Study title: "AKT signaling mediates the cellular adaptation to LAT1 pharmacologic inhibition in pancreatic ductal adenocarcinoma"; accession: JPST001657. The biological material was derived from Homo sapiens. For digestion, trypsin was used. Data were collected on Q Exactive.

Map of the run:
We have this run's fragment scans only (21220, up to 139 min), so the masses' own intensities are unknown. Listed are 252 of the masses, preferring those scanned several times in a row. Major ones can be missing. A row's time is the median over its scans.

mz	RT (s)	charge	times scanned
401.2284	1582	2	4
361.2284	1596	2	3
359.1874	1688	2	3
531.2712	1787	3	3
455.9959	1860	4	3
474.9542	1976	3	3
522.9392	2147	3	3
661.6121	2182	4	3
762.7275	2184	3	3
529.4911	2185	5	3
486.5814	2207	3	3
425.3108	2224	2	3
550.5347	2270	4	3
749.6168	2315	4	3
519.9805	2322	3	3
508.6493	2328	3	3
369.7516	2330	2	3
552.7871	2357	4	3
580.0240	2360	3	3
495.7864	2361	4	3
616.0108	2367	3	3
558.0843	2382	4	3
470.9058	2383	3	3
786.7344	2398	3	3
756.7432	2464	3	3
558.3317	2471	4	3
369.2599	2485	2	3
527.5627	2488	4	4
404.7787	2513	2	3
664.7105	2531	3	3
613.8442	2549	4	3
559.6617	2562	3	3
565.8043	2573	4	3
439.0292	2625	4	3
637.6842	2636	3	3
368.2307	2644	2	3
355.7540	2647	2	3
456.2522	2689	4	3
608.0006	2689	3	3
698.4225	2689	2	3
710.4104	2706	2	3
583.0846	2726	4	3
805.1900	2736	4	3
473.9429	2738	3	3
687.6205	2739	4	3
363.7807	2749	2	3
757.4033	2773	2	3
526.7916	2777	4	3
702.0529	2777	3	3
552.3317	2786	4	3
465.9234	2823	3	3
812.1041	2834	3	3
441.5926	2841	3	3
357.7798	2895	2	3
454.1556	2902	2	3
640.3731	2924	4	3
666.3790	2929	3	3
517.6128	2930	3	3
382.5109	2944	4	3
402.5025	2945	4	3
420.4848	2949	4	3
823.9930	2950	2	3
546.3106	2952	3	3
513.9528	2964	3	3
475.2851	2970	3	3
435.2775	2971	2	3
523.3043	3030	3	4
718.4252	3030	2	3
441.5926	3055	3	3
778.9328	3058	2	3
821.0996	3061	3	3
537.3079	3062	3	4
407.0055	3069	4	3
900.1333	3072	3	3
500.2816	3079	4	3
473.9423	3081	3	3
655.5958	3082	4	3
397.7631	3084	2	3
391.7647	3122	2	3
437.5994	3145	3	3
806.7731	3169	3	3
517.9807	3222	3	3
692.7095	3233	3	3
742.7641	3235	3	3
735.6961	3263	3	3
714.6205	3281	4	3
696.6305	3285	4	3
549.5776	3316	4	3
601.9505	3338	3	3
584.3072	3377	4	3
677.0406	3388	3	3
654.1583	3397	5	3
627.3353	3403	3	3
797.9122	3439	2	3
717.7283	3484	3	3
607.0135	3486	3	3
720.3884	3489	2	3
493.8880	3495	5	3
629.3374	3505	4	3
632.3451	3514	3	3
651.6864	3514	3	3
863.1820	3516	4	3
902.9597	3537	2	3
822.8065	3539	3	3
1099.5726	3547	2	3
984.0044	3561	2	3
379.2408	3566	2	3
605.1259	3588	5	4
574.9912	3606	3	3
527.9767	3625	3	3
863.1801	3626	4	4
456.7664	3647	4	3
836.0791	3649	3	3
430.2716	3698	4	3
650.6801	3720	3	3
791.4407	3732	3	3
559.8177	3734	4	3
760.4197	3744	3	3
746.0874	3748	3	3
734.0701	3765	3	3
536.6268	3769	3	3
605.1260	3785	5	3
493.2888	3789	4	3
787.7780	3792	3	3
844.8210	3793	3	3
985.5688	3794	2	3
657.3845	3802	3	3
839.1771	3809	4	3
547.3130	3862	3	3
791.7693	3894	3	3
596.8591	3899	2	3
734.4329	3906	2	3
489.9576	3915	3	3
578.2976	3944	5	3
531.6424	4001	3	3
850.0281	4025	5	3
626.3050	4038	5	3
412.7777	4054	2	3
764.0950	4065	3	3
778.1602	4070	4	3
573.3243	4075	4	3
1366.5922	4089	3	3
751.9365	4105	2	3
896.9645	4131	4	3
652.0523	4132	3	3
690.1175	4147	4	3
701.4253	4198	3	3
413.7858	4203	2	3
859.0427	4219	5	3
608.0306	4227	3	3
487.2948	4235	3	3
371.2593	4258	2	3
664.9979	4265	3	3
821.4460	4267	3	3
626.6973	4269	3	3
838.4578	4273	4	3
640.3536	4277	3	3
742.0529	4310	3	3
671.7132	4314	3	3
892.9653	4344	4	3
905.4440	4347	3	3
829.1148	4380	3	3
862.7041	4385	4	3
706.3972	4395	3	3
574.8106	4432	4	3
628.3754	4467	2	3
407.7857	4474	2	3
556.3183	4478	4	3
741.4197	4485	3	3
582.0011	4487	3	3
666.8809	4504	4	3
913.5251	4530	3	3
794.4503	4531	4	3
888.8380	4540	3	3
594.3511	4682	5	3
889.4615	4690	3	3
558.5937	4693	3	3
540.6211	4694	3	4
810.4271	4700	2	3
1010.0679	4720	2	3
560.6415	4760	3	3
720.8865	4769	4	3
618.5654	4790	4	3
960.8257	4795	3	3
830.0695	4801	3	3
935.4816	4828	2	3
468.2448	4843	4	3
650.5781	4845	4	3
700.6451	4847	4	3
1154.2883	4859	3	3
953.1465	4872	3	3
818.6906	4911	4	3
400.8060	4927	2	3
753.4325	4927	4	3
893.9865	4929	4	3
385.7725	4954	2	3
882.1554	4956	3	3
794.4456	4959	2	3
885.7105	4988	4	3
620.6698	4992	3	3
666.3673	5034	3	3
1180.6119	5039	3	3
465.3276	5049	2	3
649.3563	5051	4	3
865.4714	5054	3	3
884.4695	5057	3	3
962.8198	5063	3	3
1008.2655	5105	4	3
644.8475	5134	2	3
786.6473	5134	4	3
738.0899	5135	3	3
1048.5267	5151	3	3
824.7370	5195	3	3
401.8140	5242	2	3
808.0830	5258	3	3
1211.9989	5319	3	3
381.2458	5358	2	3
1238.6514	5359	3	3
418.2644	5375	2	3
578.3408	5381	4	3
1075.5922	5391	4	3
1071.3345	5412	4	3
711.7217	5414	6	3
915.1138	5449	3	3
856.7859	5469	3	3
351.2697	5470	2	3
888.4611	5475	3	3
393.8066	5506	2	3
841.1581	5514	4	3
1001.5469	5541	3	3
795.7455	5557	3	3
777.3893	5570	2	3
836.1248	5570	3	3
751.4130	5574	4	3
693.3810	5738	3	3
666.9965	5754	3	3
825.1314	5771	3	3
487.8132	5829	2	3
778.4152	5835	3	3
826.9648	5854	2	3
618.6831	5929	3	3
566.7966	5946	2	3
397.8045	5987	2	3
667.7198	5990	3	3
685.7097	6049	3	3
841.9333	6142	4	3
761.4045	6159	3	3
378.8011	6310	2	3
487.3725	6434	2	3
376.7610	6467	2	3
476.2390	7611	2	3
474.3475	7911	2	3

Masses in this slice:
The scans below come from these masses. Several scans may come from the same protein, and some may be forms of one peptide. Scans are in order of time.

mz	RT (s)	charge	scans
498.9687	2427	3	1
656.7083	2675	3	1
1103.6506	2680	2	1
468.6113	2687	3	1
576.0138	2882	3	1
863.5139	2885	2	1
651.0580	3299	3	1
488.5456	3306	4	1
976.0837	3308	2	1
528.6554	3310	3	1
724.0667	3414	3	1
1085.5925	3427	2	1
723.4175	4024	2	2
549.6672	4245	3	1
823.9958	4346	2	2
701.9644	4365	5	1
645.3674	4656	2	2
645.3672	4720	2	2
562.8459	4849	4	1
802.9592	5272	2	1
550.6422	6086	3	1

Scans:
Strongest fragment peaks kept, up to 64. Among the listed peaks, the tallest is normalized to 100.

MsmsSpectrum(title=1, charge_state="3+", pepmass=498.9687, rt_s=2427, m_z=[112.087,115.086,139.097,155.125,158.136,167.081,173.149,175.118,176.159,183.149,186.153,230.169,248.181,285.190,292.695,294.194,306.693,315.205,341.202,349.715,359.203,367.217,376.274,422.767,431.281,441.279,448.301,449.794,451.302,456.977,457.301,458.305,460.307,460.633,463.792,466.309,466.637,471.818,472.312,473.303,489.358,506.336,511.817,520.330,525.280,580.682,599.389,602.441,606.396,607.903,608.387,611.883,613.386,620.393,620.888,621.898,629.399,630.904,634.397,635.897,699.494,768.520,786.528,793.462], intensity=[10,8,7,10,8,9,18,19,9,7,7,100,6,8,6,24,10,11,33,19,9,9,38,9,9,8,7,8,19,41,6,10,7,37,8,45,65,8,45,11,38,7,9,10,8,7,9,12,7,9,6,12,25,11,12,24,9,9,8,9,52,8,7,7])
Peaks accounted for:
112.09,immonium R-17
230.17,cleaved tag
306.69,b3-17^2
315.21,b3^2
349.72,b4-98^2
376.27,y1
466.31,precursor-98^3
473.30,b2
489.36,y2
602.44,y3
629.40,b3
699.49,y4
768.52,y5-98
Leading candidate: [+229.1629]-SRRS[+79.9663]PLLK[+229.1629] [99%]

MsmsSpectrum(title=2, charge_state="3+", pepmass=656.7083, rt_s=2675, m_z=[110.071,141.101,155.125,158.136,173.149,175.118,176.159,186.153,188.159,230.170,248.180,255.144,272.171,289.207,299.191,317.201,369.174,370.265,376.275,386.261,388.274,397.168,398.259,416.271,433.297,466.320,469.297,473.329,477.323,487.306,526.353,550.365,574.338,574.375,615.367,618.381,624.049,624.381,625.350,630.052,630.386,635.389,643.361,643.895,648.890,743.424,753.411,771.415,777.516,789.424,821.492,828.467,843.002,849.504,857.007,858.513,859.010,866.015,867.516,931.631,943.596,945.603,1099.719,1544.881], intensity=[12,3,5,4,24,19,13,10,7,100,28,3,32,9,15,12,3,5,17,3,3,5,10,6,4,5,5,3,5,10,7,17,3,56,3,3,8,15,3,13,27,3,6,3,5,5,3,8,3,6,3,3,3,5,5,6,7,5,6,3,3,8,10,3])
Peaks accounted for:
230.17,cleaved tag
289.21,a1
317.20,b1
376.28,y1
388.27,a2
398.26,b2-18
416.27,b2
466.32,y4^2
469.30,b3-18
477.32,y2
487.31,b3
526.35,internal PAK[+229.1629]
550.37,y6^2
574.34,b4
574.38,y3
624.05,precursor-98^3
624.38,precursor-98^3+i
643.36,b5-98
648.89,b9-98^2
771.42,b6-98
931.63,y4
1099.72,y6
Leading candidate: [+229.1629]-SVASS[+79.9663]QPAK[+229.1629]PTK[+229.1629] [95%]

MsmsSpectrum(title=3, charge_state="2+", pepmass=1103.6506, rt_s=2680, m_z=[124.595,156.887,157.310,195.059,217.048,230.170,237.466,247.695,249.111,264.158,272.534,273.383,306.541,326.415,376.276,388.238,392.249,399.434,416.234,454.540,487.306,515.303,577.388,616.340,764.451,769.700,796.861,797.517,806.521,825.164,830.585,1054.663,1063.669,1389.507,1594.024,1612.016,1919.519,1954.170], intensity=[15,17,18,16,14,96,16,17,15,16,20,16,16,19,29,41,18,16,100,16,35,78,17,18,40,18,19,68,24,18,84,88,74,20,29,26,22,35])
Peaks accounted for:
230.17,cleaved tag
376.28,y1
388.24,a2
416.23,b2
487.31,a3
515.30,b3
797.52,y8-98^2
830.59,y3
1054.66,precursor-98^2
1594.02,y8-98
Leading candidate: [+229.1629]-GEVPPK[+229.1629]ET[+79.9663]PK[+229.1629]K[+229.1629] [90%]

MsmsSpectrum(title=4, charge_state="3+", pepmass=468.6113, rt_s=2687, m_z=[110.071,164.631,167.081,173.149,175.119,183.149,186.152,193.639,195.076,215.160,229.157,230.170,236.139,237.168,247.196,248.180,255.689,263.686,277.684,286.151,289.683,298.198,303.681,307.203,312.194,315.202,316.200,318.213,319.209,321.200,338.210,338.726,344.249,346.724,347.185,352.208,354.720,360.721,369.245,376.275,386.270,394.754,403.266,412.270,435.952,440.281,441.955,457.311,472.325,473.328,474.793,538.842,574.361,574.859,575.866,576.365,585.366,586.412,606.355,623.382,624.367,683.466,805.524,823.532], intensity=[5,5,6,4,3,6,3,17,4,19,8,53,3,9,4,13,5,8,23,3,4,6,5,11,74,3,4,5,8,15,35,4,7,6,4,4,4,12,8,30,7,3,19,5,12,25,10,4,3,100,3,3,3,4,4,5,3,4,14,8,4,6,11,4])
Peaks accounted for:
193.64,b1^2
229.16,b2^2
230.17,cleaved tag
237.17,y2^2
277.68,b3^2
312.19,b4-98^2
360.72,b5-98^2
376.28,y1
386.27,b1
435.95,precursor-98^3
440.28,b2-17
457.31,b2
473.33,y2
586.41,y3
623.38,b4-98
683.47,y4
Leading candidate: [+229.1629]-RAPS[+79.9663]PLPK[+229.1629] [99%]

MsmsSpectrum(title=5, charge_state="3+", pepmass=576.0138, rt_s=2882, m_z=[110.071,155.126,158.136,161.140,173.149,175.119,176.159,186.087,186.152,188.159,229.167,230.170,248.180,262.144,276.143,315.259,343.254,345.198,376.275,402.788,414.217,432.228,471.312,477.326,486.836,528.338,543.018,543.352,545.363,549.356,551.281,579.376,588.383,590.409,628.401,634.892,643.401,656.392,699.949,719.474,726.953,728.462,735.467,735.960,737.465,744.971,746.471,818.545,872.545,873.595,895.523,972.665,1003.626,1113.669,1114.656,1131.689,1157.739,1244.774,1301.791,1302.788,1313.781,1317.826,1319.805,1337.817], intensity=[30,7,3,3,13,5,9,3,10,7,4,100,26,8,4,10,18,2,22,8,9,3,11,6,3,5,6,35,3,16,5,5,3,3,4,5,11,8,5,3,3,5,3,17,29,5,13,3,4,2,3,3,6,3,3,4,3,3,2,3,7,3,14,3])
Peaks accounted for:
230.17,cleaved tag
315.26,a1
343.25,b1
376.28,y1
402.79,y3^2
471.31,b2
486.84,y5-98^2
528.34,b3
543.35,precursor-98^3
579.38,y7-98^2
628.40,a4
643.40,y8-98^2
656.39,b4
873.60,y4-98
895.52,b7-98
972.67,y5-98
1157.74,y7-98
Leading candidate: [+229.1629]-LQGQVS[+79.9663]AK[+229.1629]K[+229.1629] [99%]

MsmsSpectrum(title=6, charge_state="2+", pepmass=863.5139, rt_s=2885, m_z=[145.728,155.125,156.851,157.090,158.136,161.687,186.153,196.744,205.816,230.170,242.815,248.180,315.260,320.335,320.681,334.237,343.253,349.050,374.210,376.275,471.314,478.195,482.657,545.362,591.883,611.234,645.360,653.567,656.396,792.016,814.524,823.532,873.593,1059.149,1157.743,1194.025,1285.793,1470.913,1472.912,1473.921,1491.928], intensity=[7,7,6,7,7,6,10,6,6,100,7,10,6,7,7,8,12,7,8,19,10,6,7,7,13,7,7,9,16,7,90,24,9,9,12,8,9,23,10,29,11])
The same neutral mass as scan 5, in a different charge state and at about the same time. Shared peaks include that scan's b1, b2, b4 and y1.
Peaks accounted for:
230.17,cleaved tag
315.26,a1
343.25,b1
376.28,y1
471.31,b2
656.40,b4
814.52,precursor-98^2
873.59,y4-98
1157.74,y7-98
1285.79,y8-98
Leading candidate: [+229.1629]-LQGQVS[+79.9663]AK[+229.1629]K[+229.1629] [99%]

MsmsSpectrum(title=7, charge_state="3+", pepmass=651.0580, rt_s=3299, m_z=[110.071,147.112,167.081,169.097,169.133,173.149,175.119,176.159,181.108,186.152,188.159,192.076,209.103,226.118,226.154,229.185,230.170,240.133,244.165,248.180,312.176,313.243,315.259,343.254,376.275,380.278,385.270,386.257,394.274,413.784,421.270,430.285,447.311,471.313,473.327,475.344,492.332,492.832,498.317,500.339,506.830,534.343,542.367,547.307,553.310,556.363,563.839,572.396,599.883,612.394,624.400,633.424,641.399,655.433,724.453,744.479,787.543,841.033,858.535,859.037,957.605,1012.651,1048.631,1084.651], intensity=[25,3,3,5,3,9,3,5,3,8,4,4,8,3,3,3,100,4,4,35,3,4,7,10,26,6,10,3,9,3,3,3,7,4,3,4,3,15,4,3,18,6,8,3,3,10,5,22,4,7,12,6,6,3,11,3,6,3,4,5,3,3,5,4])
Peaks accounted for:
226.12,internal PGA
230.17,cleaved tag
315.26,a1
343.25,b1
376.28,y1
385.27,b3-18^2
394.27,b3^2
421.27,y6-98^2
430.29,b2
471.31,b5^2
475.34,y2
498.32,b6-17^2
506.83,b6^2
556.36,b7^2
572.40,y3
599.88,b8^2
641.40,b9-98^2
655.43,y4-98
787.54,b3
1012.65,b6
Leading candidate: [+229.1629]-ISK[+229.1629]PGAVST[+79.9663]PVK[+229.1629] [90%] / [+229.1629]-ISK[+229.1629]PGAVS[+79.9663]TPVK[+229.1629] [10%]
Same sequence; the site is what is uncertain.

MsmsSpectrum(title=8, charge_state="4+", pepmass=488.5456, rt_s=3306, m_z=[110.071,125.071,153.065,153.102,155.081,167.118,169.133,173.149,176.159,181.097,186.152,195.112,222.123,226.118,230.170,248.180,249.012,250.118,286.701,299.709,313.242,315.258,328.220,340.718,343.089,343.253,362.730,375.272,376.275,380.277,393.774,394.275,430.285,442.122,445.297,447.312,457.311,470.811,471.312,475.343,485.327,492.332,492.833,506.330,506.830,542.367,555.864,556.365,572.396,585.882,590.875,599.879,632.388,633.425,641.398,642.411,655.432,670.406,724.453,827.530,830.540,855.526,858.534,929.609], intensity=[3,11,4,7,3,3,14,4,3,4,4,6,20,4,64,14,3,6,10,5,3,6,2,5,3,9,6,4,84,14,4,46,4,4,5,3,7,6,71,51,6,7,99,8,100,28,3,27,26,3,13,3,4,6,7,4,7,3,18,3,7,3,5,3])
Same neutral mass as scan 7, in a different charge state and at about the same time. Recurring here: scan 7's b3^2, b5^2, b6^2, b7^2, b8^2, y1, y2 and y3.
Peaks accounted for:
155.08,internal PG
226.12,internal PGA
230.17,cleaved tag
286.70,y3^2
315.26,a1
328.22,y4-98^2
343.25,b1
376.28,y1
394.28,b3^2
430.29,b2
445.30,internal SK[+229.1629]
471.31,b5^2
475.34,y2
506.83,b6^2
556.37,b7^2
572.40,y3
590.88,b8-18^2
599.88,b8^2
641.40,b9-98^2
655.43,y4-98
Leading candidate: [+229.1629]-ISK[+229.1629]PGAVST[+79.9663]PVK[+229.1629] [85%] / [+229.1629]-ISK[+229.1629]PGAVS[+79.9663]TPVK[+229.1629] [10%]
Same sequence; the site is what is uncertain.

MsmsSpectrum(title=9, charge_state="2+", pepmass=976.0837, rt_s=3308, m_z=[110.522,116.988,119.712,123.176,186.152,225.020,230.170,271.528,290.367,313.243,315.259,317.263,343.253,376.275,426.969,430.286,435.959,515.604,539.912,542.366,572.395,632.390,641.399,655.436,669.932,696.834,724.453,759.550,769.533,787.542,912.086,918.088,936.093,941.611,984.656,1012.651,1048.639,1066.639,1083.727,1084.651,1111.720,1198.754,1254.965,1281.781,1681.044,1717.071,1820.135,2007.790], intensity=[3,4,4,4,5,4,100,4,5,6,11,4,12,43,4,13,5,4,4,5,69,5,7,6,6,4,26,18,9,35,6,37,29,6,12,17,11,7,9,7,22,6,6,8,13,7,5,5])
Same neutral mass as scan 8, in a different charge state and at about the same time. Shared peaks include scan 8's b1, b2, y1 and y3.
Peaks accounted for:
230.17,cleaved tag
315.26,a1
343.25,b1
376.28,y1
430.29,b2
572.40,y3
641.40,b9-98^2
655.44,y4-98
759.55,a3
769.53,b3-18
787.54,b3
941.61,b5
984.66,a6
1012.65,b6
1066.64,y9-98
1083.73,a7
1111.72,b7
1198.75,b8
1281.78,b9-98
Leading candidate: [+229.1629]-ISK[+229.1629]PGAVST[+79.9663]PVK[+229.1629] [99%]

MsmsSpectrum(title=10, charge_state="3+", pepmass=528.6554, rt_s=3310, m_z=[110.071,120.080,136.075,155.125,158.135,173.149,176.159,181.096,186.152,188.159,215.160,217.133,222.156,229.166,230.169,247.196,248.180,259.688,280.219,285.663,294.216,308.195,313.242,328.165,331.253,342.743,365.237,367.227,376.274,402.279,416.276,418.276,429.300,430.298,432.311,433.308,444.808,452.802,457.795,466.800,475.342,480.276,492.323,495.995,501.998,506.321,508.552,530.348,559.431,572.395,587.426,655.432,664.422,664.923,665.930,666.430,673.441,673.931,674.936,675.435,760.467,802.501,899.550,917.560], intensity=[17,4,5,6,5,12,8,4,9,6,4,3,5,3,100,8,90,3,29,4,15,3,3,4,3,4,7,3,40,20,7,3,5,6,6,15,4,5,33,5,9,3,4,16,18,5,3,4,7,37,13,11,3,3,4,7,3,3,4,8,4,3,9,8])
Peaks accounted for:
120.08,immonium F
230.17,cleaved tag
294.22,b1^2
342.74,b2^2
376.27,y1
416.28,b3^2
457.80,b4-98^2
475.34,y2
496.00,precursor-98^3
506.32,b5-98^2
559.43,a1
572.40,y3
587.43,b1
655.43,y4-98
802.50,y5-98
899.55,y6-98
Leading candidate: [+229.1629]-K[+229.1629]PFT[+79.9663]PVK[+229.1629] [99%]

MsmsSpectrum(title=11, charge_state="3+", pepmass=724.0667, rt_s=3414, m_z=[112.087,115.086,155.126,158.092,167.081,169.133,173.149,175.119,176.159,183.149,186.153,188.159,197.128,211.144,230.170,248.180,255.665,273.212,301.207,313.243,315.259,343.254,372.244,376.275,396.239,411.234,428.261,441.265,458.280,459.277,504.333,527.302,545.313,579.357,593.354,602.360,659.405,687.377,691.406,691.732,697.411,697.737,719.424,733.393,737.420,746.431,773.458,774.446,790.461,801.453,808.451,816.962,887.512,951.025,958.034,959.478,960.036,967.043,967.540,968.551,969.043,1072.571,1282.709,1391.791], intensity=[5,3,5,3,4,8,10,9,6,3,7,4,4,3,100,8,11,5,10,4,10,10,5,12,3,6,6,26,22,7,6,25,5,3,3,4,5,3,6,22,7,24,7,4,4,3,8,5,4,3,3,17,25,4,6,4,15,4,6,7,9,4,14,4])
Peaks accounted for:
230.17,cleaved tag
315.26,a1
343.25,b1
376.28,y1
458.28,b2
504.33,y2
527.30,b3-98
593.35,b7-98^2
659.41,internal PGFK[+229.1629]
691.41,precursor-98^3
719.42,y4
773.46,y10^2
790.46,y5
887.51,y6
Leading candidate: [+229.1629]-IDS[+79.9663]PGFK[+229.1629]PASQQK[+229.1629] [99%]

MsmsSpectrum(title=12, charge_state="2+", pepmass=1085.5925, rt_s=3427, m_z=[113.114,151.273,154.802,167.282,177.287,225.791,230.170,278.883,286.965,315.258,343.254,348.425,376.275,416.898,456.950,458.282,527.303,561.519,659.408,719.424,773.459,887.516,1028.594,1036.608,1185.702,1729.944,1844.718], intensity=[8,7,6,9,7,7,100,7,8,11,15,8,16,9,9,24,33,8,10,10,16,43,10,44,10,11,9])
The same neutral mass as scan 11, in a different charge state and at about the same time. Recurring here: scan 11's b1, b2, y1, y4, y6 and y10^2.
Peaks accounted for:
230.17,cleaved tag
315.26,a1
343.25,b1
376.28,y1
458.28,b2
527.30,b3-98
659.41,internal PGFK[+229.1629]
719.42,y4
773.46,y10^2
887.52,y6
1036.61,precursor-98^2
1185.70,b7-98
1729.94,y12-98
Leading candidate: [+229.1629]-IDS[+79.9663]PGFK[+229.1629]PASQQK[+229.1629] [99%]

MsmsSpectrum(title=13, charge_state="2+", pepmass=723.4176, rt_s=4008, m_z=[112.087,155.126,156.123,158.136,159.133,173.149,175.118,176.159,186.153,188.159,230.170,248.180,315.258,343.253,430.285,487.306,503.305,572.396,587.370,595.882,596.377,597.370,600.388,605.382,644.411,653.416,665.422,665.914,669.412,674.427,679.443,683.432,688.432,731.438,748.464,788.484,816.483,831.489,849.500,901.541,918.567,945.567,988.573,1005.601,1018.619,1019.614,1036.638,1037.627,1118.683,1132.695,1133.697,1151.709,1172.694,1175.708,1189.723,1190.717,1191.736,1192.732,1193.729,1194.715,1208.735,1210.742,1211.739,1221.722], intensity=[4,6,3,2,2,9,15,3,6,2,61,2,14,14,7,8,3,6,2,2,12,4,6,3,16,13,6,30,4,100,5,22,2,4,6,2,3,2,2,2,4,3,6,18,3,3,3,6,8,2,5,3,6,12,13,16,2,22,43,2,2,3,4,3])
Peaks accounted for:
112.09,immonium R-17
175.12,y1
230.17,cleaved tag
315.26,a1
343.25,b1
430.29,b2
487.31,b3
503.31,y7-98^2
572.40,a4
587.37,b7-98^2
600.39,b4
669.41,b5-98
674.43,precursor-98^2
679.44,y3
748.46,y4-98
816.48,b6-98
918.57,y6-98
1005.60,y7-98
Leading candidate: [+229.1629]-LSGLS[+79.9663]FK[+229.1629]R [99%]

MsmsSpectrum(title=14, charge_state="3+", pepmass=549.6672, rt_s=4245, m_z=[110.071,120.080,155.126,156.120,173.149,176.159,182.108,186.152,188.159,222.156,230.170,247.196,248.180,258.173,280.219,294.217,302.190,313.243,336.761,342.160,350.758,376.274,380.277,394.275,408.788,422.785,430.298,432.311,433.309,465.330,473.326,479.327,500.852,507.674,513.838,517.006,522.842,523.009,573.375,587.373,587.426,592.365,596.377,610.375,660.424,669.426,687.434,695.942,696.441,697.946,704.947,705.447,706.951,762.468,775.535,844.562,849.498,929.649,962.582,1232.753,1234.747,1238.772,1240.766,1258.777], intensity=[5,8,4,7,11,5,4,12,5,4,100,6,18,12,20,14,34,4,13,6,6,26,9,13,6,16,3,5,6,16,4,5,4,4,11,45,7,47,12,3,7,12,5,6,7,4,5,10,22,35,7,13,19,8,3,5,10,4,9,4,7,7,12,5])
Peaks accounted for:
120.08,immonium F
230.17,cleaved tag
294.22,b1^2
350.76,b2^2
376.27,y1
394.28,b3^2
422.79,b4^2
479.33,b5^2
513.84,b6-98^2
517.01,precursor-98^3
587.37,b7-98^2
587.43,b1
592.37,y3-98
705.45,y4-98
762.47,y5-98
844.56,b4
849.50,y6-98
962.58,y7-98
Leading candidate: [+229.1629]-K[+229.1629]LSGLS[+79.9663]FK[+229.1629] [99%]

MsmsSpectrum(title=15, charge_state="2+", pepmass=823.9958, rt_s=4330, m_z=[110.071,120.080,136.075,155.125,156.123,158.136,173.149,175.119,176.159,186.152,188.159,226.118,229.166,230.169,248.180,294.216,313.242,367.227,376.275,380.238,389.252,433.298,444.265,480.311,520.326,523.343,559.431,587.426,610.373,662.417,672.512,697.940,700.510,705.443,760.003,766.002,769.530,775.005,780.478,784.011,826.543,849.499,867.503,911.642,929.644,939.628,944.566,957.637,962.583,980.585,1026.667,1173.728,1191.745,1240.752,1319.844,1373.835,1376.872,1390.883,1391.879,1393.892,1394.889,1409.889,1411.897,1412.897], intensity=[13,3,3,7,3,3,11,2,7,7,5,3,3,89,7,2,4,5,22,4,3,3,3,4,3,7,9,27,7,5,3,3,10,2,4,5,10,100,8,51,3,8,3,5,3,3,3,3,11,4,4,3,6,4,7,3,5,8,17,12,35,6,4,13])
Peaks accounted for:
120.08,immonium F
230.17,cleaved tag
376.28,y1
523.34,y2
559.43,a1
587.43,b1
610.37,y3
672.51,a2
700.51,b2
705.44,y4-18
769.53,b3-98
775.01,precursor-98^2
780.48,y5
849.50,b3-18
867.50,b3
939.63,b5-98
962.58,y7-98
1026.67,b6-98
1173.73,b7-98
Leading candidate: [+229.1629]-K[+229.1629]LS[+79.9663]GLSFK[+229.1629] [99%]

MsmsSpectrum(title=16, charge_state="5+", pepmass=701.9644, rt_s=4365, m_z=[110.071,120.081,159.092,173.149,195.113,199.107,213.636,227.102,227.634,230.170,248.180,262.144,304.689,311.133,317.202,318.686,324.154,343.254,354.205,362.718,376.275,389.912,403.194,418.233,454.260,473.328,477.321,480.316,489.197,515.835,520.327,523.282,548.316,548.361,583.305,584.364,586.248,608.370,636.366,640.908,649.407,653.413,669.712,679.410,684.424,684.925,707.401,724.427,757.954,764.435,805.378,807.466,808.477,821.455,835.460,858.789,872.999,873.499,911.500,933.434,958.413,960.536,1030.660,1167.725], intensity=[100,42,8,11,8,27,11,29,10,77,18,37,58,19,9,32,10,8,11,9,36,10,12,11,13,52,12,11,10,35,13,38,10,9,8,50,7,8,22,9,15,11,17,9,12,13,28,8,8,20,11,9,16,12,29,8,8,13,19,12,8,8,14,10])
Peaks accounted for:
110.07,immonium H
120.08,immonium F
195.11,internal PP
199.11,internal PE-28
227.10,internal PE
227.63,b2^2
230.17,cleaved tag
262.14,b3-98^2
311.13,b3^2
317.20,b1
318.69,b4-98^2
324.15,internal PPE
354.21,b5-98^2
376.28,y1
389.91,y6^3
403.19,b5^2
418.23,b6-98^2
454.26,b2
473.33,y2
480.32,y4^2
489.20,internal PEFD
515.84,y5^2
523.28,b3-98
584.36,y6^2
586.25,internal PPEFD
636.37,b4-98
640.91,y7^2
684.42,y8^2
684.93,y8^2+i
707.40,b5-98
757.95,y9^2
805.38,b5
808.48,y10^2
835.46,b6-98
873.00,y11^2
873.50,y11^2+i
933.43,b6
1030.66,y5
1167.73,y6
Leading candidate: [+229.1629]-SHS[+79.9663]LAQPPEFDSGVETFSIHAEK[+229.1629]PK[+229.1629] [99%]

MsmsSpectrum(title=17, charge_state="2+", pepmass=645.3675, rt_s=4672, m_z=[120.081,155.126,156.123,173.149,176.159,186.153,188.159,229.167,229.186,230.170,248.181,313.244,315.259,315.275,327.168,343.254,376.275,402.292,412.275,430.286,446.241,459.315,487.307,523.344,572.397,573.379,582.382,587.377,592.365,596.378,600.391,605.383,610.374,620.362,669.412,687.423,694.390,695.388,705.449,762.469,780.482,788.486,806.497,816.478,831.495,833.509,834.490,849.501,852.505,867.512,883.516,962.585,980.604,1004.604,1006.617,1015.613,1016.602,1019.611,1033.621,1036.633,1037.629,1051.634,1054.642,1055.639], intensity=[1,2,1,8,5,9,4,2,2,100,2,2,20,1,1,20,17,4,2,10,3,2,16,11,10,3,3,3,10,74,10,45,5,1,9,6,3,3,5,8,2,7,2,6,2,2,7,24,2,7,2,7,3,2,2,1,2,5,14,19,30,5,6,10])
Compared with scan 13, the neutral mass is about 156.10 Da lighter. The peaks in common include scan 13's b1, b2, b3 and b4. Moved by the same mass: scan 13's y3 to 523.34 (y2 here).
Peaks accounted for:
120.08,immonium F
230.17,cleaved tag
315.26,a1
343.25,b1
376.28,y1
402.29,a2
412.28,b2-18
430.29,b2
459.32,a3
487.31,b3
523.34,y2
572.40,a4
582.38,b4-18
592.37,y3-98
596.38,precursor-98^2
600.39,b4
669.41,b5-98
705.45,y4-98
762.47,y5-98
816.48,b6-98
849.50,y6-98
Leading candidate: [+229.1629]-LSGLS[+79.9663]FK[+229.1629] [99%]

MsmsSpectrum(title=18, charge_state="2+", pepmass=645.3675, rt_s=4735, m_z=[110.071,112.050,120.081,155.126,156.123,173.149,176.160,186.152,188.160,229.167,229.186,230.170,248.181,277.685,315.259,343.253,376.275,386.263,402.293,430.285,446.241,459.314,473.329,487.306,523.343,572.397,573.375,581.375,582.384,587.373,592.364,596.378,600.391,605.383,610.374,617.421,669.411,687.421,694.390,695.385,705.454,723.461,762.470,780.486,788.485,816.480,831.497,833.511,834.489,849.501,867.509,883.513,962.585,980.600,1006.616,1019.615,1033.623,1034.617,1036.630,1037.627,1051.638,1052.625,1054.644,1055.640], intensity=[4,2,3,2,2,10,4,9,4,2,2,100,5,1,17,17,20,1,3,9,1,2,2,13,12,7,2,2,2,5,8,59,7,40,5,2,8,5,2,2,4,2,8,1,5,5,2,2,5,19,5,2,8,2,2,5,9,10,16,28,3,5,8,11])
The same precursor as scan 17. The peaks in common include that scan's b1, b2, b3, b4, y1 and y2.
Peaks accounted for:
120.08,immonium F
230.17,cleaved tag
315.26,a1
343.25,b1
376.28,y1
402.29,a2
430.29,b2
459.31,a3
487.31,b3
523.34,y2
572.40,a4
582.38,b4-18
592.36,y3-98
596.38,precursor-98^2
600.39,b4
669.41,b5-98
705.45,y4-98
762.47,y5-98
816.48,b6-98
849.50,y6-98
Leading candidate: [+229.1629]-LSGLS[+79.9663]FK[+229.1629] [99%]

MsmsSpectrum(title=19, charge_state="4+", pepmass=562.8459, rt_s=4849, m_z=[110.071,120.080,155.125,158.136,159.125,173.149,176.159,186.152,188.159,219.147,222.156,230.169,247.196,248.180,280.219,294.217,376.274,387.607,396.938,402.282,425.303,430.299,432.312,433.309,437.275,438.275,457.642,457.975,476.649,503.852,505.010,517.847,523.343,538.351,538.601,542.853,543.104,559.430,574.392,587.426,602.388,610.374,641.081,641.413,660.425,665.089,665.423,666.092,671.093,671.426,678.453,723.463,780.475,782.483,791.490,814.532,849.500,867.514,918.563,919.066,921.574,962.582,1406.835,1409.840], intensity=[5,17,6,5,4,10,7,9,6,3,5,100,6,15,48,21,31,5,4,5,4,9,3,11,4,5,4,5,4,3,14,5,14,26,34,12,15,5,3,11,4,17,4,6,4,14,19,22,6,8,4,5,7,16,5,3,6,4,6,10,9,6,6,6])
Compared with scan 14, the neutral mass is about 601.37 Da heavier. Recurring here: that scan's b1, b1^2 and y1.
Peaks accounted for:
120.08,immonium F
230.17,cleaved tag
294.22,b1^2
376.27,y1
396.94,b4^3
523.34,y2
538.35,precursor-98^4
538.60,precursor-98^4+i
559.43,a1
587.43,b1
602.39,internal PFK[+229.1629]
610.37,y3
660.43,y8-98^2
723.46,y4
780.48,y5
782.48,y10-98^2
849.50,y6-98
962.58,y7-98
Leading candidate: [+229.1629]-K[+229.1629]PFK[+229.1629]LS[+79.9663]GLSFK[+229.1629] [99%]

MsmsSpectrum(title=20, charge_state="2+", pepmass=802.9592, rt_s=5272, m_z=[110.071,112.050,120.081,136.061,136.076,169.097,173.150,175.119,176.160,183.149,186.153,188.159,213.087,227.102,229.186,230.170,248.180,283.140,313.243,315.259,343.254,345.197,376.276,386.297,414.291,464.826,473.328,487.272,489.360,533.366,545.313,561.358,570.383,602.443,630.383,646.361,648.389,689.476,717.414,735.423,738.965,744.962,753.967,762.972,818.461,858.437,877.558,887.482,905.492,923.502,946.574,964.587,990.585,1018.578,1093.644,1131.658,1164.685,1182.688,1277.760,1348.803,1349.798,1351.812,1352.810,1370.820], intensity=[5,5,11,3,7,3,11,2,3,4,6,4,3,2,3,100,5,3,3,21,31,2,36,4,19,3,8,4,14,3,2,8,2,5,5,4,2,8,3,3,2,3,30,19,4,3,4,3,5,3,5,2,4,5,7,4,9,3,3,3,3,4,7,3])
Peaks accounted for:
120.08,immonium F
230.17,cleaved tag
315.26,a1
343.25,b1
376.28,y1
386.30,a2
414.29,b2
489.36,y2
533.37,a3
561.36,b3
602.44,y3
630.38,b4-18
648.39,b4
689.48,y4
717.41,b5-18
735.42,b5
753.97,precursor-98^2
818.46,b6-98
905.49,b7-98
946.57,y7-98
1018.58,b8-98
1093.64,y8-98
1131.66,b9-98
1164.69,y9-98
Leading candidate: [+229.1629]-IAFSST[+79.9663]SLLK[+229.1629] [65%] / [+229.1629]-IAFS[+79.9663]STSLLK[+229.1629] [25%] / [+229.1629]-IAFSS[+79.9663]TSLLK[+229.1629] [10%]
Same sequence; the site is what is uncertain.

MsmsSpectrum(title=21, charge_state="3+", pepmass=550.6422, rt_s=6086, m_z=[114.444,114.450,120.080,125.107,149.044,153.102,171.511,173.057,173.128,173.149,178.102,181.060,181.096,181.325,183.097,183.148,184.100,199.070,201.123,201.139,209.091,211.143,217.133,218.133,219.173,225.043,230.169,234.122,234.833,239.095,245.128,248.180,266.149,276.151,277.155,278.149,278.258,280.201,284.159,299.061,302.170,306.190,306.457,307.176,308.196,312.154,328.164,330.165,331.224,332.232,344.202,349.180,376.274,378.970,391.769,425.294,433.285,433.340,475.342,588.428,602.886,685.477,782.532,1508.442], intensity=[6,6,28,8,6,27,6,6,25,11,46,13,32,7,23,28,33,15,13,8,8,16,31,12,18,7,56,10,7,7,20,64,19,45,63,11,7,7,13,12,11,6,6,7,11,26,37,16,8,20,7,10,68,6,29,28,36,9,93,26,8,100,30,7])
Peaks accounted for:
120.08,immonium F
199.07,b2-18
230.17,cleaved tag
302.17,a3
308.20,internal PPI
312.15,b3-18
330.17,b3
376.27,y1
391.77,y5^2
433.29,y6-98^2
475.34,y2
588.43,y3
685.48,y4
782.53,y5
Leading candidate: [+42.0106]-SSILPFT[+79.9663]PPIVK[+229.1629] [98%]

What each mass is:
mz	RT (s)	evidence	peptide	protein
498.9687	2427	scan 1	[+229.1629]-SRRS[+79.9663]PLLK[+229.1629]	KIF20A
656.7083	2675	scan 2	[+229.1629]-SVASS[+79.9663]QPAK[+229.1629]PTK[+229.1629]	TJP1
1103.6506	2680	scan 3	[+229.1629]-GEVPPK[+229.1629]ET[+79.9663]PK[+229.1629]K[+229.1629]	MARCKSL1
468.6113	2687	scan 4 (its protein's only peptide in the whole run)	[+229.1629]-RAPS[+79.9663]PLPK[+229.1629]	UBAC1 (rests on one peptide)
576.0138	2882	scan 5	[+229.1629]-LQGQVS[+79.9663]AK[+229.1629]K[+229.1629]	KIF20A
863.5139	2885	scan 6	[+229.1629]-LQGQVS[+79.9663]AK[+229.1629]K[+229.1629]	KIF20A
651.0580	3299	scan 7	[+229.1629]-ISK[+229.1629]PGAVST[+79.9663]PVK[+229.1629] (site uncertain)	TJP1
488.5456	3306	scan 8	[+229.1629]-ISK[+229.1629]PGAVST[+79.9663]PVK[+229.1629] (site uncertain)	TJP1
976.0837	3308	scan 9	[+229.1629]-ISK[+229.1629]PGAVST[+79.9663]PVK[+229.1629]	TJP1
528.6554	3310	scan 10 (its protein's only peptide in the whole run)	[+229.1629]-K[+229.1629]PFT[+79.9663]PVK[+229.1629]	FARSA (rests on one peptide)
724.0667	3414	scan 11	[+229.1629]-IDS[+79.9663]PGFK[+229.1629]PASQQK[+229.1629]	TJP1
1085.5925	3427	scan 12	[+229.1629]-IDS[+79.9663]PGFK[+229.1629]PASQQK[+229.1629]	TJP1
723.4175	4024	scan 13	[+229.1629]-LSGLS[+79.9663]FK[+229.1629]R	MARCKSL1
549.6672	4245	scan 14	[+229.1629]-K[+229.1629]LSGLS[+79.9663]FK[+229.1629]	MARCKSL1
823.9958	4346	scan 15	[+229.1629]-K[+229.1629]LS[+79.9663]GLSFK[+229.1629]	MARCKSL1
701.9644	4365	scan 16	[+229.1629]-SHS[+79.9663]LAQPPEFDSGVETFSIHAEK[+229.1629]PK[+229.1629]	TJP1
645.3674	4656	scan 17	[+229.1629]-LSGLS[+79.9663]FK[+229.1629]	MARCKSL1
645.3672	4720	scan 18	[+229.1629]-LSGLS[+79.9663]FK[+229.1629]	MARCKSL1
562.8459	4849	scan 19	[+229.1629]-K[+229.1629]PFK[+229.1629]LS[+79.9663]GLSFK[+229.1629]	MARCKSL1
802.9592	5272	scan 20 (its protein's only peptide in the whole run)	[+229.1629]-IAFSST[+79.9663]SLLK[+229.1629] (site uncertain)	ACOT9 (rests on one peptide)
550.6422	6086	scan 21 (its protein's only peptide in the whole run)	[+42.0106]-SSILPFT[+79.9663]PPIVK[+229.1629]	SMAD3 (rests on one peptide)

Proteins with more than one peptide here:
- Scans 1, 5 and 6: 2 peptides of Kinesin-like protein KIF20A (KIF20A, O95235). These scans cover residues 820-828 and 875-882 of its 890 residues.
- Scans 2, 7, 8, 9, 11, 12 and 16: 4 peptides of Tight junction protein 1 (TJP1, Q07157). These scans cover residues 175-186, 346-357, 910-922 and 1577-1601 of its 1748 residues.
- Scans 3, 13, 14, 15, 17, 18 and 19: 5 peptides of MARCKS-related protein (MARCKSL1, P49006). These scans cover residues 78-88 and 96-107 of its 195 residues.